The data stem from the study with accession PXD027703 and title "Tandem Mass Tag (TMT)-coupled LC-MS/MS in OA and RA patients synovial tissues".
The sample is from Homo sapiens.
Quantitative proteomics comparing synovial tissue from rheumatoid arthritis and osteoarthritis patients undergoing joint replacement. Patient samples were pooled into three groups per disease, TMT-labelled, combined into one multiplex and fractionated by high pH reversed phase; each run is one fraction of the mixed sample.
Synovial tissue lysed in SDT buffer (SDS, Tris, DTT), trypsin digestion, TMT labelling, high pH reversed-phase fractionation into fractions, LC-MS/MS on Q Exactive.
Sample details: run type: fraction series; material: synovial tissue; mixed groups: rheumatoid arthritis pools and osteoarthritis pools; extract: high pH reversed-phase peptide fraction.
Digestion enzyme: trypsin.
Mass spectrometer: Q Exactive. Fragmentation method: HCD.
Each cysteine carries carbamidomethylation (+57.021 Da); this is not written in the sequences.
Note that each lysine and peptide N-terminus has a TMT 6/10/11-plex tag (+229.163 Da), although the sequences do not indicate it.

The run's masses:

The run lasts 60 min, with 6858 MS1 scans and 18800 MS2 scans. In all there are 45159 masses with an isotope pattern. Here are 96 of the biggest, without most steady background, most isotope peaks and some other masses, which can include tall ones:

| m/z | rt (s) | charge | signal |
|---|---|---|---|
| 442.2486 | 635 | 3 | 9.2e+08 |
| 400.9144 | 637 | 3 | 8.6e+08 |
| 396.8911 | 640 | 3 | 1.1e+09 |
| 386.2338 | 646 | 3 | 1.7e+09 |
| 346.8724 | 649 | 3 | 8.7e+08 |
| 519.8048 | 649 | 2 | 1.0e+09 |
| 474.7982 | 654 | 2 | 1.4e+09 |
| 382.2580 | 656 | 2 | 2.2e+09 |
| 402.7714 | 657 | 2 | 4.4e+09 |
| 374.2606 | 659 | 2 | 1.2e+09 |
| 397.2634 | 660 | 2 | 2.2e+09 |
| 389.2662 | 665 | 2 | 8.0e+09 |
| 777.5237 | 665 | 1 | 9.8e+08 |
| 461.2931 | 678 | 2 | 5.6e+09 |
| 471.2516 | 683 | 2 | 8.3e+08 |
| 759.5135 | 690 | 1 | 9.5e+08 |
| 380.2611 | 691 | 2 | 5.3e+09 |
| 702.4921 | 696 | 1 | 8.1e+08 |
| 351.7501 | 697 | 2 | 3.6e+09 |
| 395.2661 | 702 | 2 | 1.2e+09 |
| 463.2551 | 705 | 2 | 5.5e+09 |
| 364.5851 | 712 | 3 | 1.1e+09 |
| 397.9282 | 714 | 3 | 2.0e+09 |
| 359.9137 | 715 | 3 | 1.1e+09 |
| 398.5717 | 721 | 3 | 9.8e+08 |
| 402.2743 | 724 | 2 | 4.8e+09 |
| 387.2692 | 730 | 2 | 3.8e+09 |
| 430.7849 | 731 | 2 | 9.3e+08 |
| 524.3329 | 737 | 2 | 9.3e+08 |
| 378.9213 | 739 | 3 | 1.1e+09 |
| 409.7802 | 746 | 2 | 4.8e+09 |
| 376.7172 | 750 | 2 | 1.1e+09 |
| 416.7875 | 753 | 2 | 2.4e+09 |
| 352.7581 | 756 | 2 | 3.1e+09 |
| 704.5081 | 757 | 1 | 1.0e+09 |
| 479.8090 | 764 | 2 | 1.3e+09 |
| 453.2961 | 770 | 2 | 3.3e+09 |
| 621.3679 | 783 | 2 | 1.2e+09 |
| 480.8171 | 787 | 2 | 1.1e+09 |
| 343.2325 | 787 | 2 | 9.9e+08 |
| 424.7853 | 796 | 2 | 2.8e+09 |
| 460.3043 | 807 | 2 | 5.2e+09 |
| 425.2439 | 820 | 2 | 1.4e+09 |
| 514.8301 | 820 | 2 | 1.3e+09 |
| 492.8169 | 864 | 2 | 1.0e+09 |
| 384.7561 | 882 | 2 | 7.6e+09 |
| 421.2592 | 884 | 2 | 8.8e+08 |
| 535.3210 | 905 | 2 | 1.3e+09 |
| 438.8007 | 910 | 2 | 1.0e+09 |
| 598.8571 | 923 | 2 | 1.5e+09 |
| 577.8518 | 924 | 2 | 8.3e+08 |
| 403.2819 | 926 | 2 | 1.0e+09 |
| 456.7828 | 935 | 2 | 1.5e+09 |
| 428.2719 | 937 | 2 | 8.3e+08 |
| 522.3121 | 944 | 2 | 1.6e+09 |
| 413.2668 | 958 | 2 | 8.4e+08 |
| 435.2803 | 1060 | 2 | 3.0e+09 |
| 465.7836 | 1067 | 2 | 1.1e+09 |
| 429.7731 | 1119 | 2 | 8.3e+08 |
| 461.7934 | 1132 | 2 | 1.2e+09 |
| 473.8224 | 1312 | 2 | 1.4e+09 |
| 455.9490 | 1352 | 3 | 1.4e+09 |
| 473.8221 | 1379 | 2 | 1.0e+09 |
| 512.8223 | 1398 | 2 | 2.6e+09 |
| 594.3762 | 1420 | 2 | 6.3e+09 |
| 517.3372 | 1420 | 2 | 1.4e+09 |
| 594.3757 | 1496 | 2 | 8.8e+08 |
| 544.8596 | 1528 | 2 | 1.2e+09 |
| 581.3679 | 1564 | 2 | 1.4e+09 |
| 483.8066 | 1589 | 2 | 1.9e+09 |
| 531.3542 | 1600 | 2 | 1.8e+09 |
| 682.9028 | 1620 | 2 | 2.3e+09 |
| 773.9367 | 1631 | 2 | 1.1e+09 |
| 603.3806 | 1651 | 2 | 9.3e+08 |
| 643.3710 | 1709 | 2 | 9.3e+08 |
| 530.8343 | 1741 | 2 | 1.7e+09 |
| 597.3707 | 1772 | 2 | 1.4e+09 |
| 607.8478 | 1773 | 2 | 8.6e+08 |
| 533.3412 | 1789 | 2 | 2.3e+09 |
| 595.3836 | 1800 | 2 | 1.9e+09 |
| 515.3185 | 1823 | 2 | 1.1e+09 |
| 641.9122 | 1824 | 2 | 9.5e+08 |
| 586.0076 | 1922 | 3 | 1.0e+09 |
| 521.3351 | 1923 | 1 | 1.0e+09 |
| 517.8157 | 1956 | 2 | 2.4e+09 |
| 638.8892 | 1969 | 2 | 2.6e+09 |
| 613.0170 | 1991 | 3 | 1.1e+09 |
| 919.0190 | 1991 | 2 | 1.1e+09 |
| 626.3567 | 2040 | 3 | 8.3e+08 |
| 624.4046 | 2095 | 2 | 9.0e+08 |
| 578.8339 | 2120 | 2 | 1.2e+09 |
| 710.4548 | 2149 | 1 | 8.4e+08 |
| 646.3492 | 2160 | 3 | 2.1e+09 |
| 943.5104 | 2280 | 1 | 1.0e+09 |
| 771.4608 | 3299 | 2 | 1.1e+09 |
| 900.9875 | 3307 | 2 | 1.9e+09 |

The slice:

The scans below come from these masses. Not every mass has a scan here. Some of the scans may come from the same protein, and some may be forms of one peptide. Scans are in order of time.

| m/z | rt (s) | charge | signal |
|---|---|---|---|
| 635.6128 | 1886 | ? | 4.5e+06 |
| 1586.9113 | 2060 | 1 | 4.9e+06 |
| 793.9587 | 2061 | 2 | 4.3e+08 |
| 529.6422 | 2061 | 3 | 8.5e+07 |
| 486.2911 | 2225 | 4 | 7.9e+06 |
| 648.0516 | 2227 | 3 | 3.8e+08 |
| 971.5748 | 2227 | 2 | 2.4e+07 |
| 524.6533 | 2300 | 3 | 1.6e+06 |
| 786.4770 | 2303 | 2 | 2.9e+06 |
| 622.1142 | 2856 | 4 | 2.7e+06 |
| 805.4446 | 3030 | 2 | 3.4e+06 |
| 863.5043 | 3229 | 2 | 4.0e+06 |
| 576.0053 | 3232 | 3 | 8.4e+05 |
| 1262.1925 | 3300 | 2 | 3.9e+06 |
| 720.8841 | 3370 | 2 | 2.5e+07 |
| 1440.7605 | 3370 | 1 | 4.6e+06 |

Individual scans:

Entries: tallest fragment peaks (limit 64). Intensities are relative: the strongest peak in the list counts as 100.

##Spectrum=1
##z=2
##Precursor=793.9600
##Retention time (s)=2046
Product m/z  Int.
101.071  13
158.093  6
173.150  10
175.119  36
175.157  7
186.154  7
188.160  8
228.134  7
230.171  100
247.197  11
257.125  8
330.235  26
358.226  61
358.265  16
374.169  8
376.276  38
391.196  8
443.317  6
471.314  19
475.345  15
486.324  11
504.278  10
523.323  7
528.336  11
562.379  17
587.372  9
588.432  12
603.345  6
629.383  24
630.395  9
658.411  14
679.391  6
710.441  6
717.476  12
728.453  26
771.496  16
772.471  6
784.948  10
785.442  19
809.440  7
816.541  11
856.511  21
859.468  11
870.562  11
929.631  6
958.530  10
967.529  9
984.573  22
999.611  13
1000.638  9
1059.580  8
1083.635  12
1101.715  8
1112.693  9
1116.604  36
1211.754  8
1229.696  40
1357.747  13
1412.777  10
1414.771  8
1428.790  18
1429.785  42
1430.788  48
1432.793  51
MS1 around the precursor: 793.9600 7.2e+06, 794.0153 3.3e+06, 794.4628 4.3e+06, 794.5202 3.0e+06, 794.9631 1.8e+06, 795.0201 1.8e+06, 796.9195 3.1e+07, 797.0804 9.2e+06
Candidates:
#1 QLGTVQQVISER 99%
Source protein: Collagen alpha-3(VI) chain (COL6A3, P12111)
Annotation:
175.119	y1
391.196	y3
504.278	y4
603.345	y5
859.468	y7
958.530	y8
1059.580	y9
1116.604	y10
1229.696	y11
358.226	b1
471.314	b2
528.336	b3
629.383	b4
728.453	b5
856.511	b6
984.573	b7
1083.635	b8
1412.777	b11
158.093	y1-NH3
374.169	y3-NH3
710.441	b5-H2O
330.235	a1
443.317	a2
784.948	precursor-H2O²⁺
785.442	precursor-NH3²⁺
228.134	VQ internal
257.125	QQ internal
101.071	imm. Q
230.171	tag ion

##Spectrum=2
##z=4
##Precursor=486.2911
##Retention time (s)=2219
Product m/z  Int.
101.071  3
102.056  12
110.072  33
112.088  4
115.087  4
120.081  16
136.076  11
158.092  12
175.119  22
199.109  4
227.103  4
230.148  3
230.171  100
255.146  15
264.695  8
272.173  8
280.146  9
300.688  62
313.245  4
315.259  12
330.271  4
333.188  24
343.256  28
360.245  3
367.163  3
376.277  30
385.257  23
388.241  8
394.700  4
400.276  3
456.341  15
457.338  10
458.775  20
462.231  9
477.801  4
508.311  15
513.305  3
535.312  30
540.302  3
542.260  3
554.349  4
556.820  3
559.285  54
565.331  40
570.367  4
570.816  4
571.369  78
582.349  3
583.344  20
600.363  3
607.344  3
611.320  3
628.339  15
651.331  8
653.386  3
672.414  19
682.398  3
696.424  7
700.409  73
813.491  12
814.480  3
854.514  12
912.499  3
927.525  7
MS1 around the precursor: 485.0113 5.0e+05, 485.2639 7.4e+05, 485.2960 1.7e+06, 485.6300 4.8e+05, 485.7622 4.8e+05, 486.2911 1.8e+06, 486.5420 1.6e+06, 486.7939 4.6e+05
Candidates:
#1 IIDELNVKPEGTR 99%
Source protein: Collagen alpha-3(VI) chain (COL6A3, P12111)
Annotation:
175.119	y1
333.188	y3
462.231	y4
559.285	y5
280.146	y5²⁺
458.775	y6²⁺
508.311	y7²⁺
565.331	y8²⁺
343.256	b1
456.341	b2
571.369	b3
700.409	b4
813.491	b5
158.092	y1-NH3
542.260	y5-NH3
556.820	y8-NH3²⁺
682.398	b4-H2O
315.259	a1
672.414	a4
199.109	PE-CO internal
227.103	PE internal
457.338	VK internal
102.056	imm. E
112.088	imm. R-NH3
230.171	tag ion

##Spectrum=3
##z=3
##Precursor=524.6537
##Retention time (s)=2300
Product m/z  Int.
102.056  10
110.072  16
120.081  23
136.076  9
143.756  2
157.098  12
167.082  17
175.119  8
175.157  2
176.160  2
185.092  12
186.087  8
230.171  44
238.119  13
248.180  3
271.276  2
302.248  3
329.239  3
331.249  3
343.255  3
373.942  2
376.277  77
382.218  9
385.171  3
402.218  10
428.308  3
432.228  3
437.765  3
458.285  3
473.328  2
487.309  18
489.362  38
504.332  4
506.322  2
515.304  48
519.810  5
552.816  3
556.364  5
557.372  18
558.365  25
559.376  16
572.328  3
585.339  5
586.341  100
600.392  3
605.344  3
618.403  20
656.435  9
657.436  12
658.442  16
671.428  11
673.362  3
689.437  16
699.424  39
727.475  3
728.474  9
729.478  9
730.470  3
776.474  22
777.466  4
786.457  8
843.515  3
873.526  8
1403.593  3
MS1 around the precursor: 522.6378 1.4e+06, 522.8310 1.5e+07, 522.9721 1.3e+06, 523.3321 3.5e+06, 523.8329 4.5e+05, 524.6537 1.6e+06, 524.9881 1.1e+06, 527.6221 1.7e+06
Candidates:
#1 DGLALPSAELK 99%
Source protein: Collagen alpha-3(VI) chain (COL6A3, P12111)
Annotation:
376.277	y1
489.362	y2
618.403	y3
689.437	y4
776.474	y5
873.526	y6
402.218	b2
515.304	b3
586.341	b4
699.424	b5
600.392	y3-H2O
671.428	y4-H2O
487.309	a3
157.098	PS-CO internal
167.082	PS-H2O internal
185.092	PS internal
385.171	PSAE internal
102.056	imm. E
230.171	tag ion

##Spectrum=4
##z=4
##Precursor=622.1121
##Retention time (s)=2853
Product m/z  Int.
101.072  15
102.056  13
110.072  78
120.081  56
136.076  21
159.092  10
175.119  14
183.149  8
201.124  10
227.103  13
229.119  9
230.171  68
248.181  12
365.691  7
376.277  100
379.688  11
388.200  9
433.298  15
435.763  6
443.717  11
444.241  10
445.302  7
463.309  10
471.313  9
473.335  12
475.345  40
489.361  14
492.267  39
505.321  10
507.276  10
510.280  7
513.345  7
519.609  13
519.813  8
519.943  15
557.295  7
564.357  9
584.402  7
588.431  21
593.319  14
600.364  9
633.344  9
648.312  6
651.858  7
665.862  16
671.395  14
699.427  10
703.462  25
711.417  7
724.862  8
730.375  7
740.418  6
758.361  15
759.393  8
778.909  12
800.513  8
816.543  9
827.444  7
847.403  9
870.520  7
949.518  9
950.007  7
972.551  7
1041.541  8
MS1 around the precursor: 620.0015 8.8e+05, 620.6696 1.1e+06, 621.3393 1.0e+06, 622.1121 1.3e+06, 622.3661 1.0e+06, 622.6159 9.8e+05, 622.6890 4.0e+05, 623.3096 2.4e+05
Candidates:
#1 FDEHQSKPEILN(+0.98)LVK 99%
Source protein: Collagen alpha-3(VI) chain (COL6A3, P12111)
Annotation:
376.277	y1
475.345	y2
588.431	y3
703.462	y4
816.543	y5
800.513	y10²⁺
492.267	b2
758.361	b4
379.688	b4²⁺
443.717	b5²⁺
665.862	b7²⁺
444.241	b7³⁺
778.909	b9²⁺
519.609	b9³⁺
949.518	b12²⁺
633.344	b12³⁺
593.319	a3
730.375	a4
201.124	LN(+0.98)-CO internal
227.103	PE internal
229.119	LN(+0.98) internal
445.302	SK internal
671.395	SKPE internal
101.072	imm. Q
102.056	imm. E
110.072	imm. H
120.081	imm. F
230.171	tag ion
519.943	b9³⁺+i

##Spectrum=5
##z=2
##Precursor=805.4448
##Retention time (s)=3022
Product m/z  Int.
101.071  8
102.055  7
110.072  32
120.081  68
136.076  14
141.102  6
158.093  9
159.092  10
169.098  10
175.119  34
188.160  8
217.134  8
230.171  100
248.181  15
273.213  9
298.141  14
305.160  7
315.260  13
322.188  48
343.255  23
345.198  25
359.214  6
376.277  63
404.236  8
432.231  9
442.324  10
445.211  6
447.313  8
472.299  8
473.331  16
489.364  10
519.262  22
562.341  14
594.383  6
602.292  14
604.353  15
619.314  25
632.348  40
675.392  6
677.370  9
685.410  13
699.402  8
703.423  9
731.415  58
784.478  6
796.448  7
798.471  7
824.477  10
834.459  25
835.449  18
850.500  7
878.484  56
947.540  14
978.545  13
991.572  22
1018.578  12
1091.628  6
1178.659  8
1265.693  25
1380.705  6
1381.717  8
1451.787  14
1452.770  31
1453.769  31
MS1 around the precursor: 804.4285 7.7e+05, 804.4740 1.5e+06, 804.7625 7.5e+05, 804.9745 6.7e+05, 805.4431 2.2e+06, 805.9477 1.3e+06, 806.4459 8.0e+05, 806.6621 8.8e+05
Candidates:
#1 DSSLVFIPAEFR 99%
Source protein: Collagen alpha-3(VI) chain (COL6A3, P12111)
Annotation:
175.119	y1
322.188	y2
978.545	y8
1091.628	y9
1178.659	y10
1265.693	y11
345.198	b1
432.231	b2
519.262	b3
632.348	b4
731.415	b5
878.484	b6
991.572	b7
158.093	y1-NH3
305.160	y2-NH3
602.292	y5-NH3
404.236	a2
604.353	a4
703.423	a5
796.448	precursor-H2O²⁺
141.102	PA-CO internal
169.098	PA internal
298.141	PAE internal
445.211	PAEF internal
102.055	imm. E
120.081	imm. F
230.171	tag ion

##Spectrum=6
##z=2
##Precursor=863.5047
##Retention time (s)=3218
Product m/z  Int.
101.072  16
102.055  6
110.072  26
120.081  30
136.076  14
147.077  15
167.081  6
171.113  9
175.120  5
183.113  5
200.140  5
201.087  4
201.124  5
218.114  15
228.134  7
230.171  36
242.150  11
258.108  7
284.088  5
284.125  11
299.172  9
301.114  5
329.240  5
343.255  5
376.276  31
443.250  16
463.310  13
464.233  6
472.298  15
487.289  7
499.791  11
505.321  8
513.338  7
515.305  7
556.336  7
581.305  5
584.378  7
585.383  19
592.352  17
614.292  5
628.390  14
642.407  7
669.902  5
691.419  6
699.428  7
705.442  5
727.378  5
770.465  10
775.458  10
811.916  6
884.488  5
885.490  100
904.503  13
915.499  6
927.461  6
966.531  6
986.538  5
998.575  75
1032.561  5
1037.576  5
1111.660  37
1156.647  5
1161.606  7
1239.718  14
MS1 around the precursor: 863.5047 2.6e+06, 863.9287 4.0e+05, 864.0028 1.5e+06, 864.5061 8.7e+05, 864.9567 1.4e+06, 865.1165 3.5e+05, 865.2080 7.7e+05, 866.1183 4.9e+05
Candidates:
#1 LEIGQDLIQVAVAQ 99%
Source protein: Collagen alpha-3(VI) chain (COL6A3, P12111)
Annotation:
147.077	y1
218.114	y2
487.289	y5
343.255	b1
472.298	b2
585.383	b3
642.407	b4
770.465	b5
885.490	b6
998.575	b7
1111.660	b8
1239.718	b9
201.087	y2-NH3
299.172	y3-H2O
171.113	IG internal
200.140	QV-CO internal
228.134	QV internal
242.150	IQ internal
301.114	GQD internal
101.072	imm. Q
102.055	imm. E
230.171	tag ion

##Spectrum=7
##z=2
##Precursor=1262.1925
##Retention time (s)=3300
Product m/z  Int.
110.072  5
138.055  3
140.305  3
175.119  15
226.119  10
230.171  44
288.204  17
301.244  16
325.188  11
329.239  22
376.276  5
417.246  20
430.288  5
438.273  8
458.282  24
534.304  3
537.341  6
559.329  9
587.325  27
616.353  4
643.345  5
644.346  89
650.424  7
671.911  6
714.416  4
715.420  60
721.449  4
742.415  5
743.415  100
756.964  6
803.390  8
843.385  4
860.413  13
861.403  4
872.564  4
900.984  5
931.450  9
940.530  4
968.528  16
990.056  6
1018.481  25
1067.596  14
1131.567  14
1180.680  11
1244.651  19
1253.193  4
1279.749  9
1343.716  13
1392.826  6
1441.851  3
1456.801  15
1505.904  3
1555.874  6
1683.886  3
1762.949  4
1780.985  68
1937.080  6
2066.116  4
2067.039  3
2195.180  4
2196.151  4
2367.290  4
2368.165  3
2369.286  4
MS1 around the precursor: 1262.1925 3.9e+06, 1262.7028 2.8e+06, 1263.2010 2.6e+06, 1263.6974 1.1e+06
Candidates:
#1 VEEGVPQVLVLISAGPSSDEIR 90%
Source protein: Collagen alpha-3(VI) chain (COL6A3, P12111)
Annotation:
175.119	y1
288.204	y2
417.246	y3
803.390	y7
860.413	y8
931.450	y9
1018.481	y10
1131.567	y11
1244.651	y12
1343.716	y13
1456.801	y14
1555.874	y15
1780.985	y17
940.530	y18²⁺
1937.080	y19
2066.116	y20
329.239	b1
458.282	b2
587.325	b3
644.346	b4
743.415	b5
968.528	b7
1067.596	b8
1180.680	b9
1279.749	b10
1392.826	b11
843.385	y8-NH3
301.244	a1
430.288	a2
559.329	a3
616.353	a4
715.420	a5
1253.193	precursor-H2O²⁺
226.119	PQ internal
325.188	VPQ internal
438.273	PQVL internal
537.341	PQVLV internal
650.424	PQVLVL internal
230.171	tag ion

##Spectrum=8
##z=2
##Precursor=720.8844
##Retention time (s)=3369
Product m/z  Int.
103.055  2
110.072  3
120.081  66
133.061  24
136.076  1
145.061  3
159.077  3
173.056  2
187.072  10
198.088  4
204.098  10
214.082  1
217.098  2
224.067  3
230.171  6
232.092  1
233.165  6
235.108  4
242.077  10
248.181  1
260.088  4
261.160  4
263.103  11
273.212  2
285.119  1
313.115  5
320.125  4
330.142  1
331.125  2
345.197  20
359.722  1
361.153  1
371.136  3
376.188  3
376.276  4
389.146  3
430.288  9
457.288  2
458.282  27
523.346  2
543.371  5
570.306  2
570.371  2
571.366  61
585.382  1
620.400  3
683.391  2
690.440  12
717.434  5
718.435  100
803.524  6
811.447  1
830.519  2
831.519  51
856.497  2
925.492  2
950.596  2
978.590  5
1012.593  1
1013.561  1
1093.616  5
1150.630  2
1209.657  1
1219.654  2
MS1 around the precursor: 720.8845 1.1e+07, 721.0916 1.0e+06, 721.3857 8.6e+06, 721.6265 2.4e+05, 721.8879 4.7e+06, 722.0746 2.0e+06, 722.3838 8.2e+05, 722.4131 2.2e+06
Candidates:
#1 DILFLFDGSAN 99%
Source protein: Collagen alpha-3(VI) chain (COL6A3, P12111)
Annotation:
133.061	y1
204.098	y2
345.197	b1
458.282	b2
571.366	b3
718.435	b4
831.519	b5
978.590	b6
1093.616	b7
1150.630	b8
187.072	y2-NH3
330.142	y4-H2O
331.125	y4-NH3
1219.654	b9-H2O
430.288	a2
543.371	a3
690.440	a4
803.524	a5
950.596	a6
145.061	GS internal
159.077	SA internal
173.056	DG internal
233.165	LF-CO internal
235.108	FD-CO internal
242.077	DGS-H2O internal
260.088	DGS internal
261.160	LF internal
263.103	FD internal
320.125	FDG internal
376.188	LFD internal
120.081	imm. F
230.171	tag ion

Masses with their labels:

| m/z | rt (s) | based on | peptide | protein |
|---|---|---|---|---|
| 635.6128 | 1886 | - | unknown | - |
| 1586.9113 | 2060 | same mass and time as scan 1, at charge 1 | QLGTVQQVISER | COL6A3 |
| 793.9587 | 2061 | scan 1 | QLGTVQQVISER | COL6A3 |
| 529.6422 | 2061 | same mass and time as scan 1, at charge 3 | QLGTVQQVISER | COL6A3 |
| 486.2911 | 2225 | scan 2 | IIDELNVKPEGTR | COL6A3 |
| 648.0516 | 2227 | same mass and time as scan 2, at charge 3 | IIDELNVKPEGTR | COL6A3 |
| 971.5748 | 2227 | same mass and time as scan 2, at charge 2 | IIDELNVKPEGTR | COL6A3 |
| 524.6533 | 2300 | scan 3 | DGLALPSAELK | COL6A3 |
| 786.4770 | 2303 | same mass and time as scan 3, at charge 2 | DGLALPSAELK | COL6A3 |
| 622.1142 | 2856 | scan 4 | FDEHQSKPEILN(+0.98)LVK | COL6A3 |
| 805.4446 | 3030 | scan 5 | DSSLVFIPAEFR | COL6A3 |
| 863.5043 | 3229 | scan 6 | LEIGQDLIQVAVAQ | COL6A3 |
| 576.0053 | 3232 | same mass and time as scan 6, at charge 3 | LEIGQDLIQVAVAQ | COL6A3 |
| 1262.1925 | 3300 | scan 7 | VEEGVPQVLVLISAGPSSDEIR | COL6A3 |
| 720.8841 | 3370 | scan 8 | DILFLFDGSAN | COL6A3 |
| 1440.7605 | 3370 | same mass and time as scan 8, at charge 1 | DILFLFDGSAN | COL6A3 |

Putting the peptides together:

- Scans 1, 2, 3, 4, 5, 6, 7 and 8: 8 peptides of Collagen alpha-3(VI) chain (COL6A3, P12111). These scans cover residues 156-166, 342-363, 475-488, 598-609, 837-847, 862-874, 890-904 and 1193-1204 of its 3177 residues.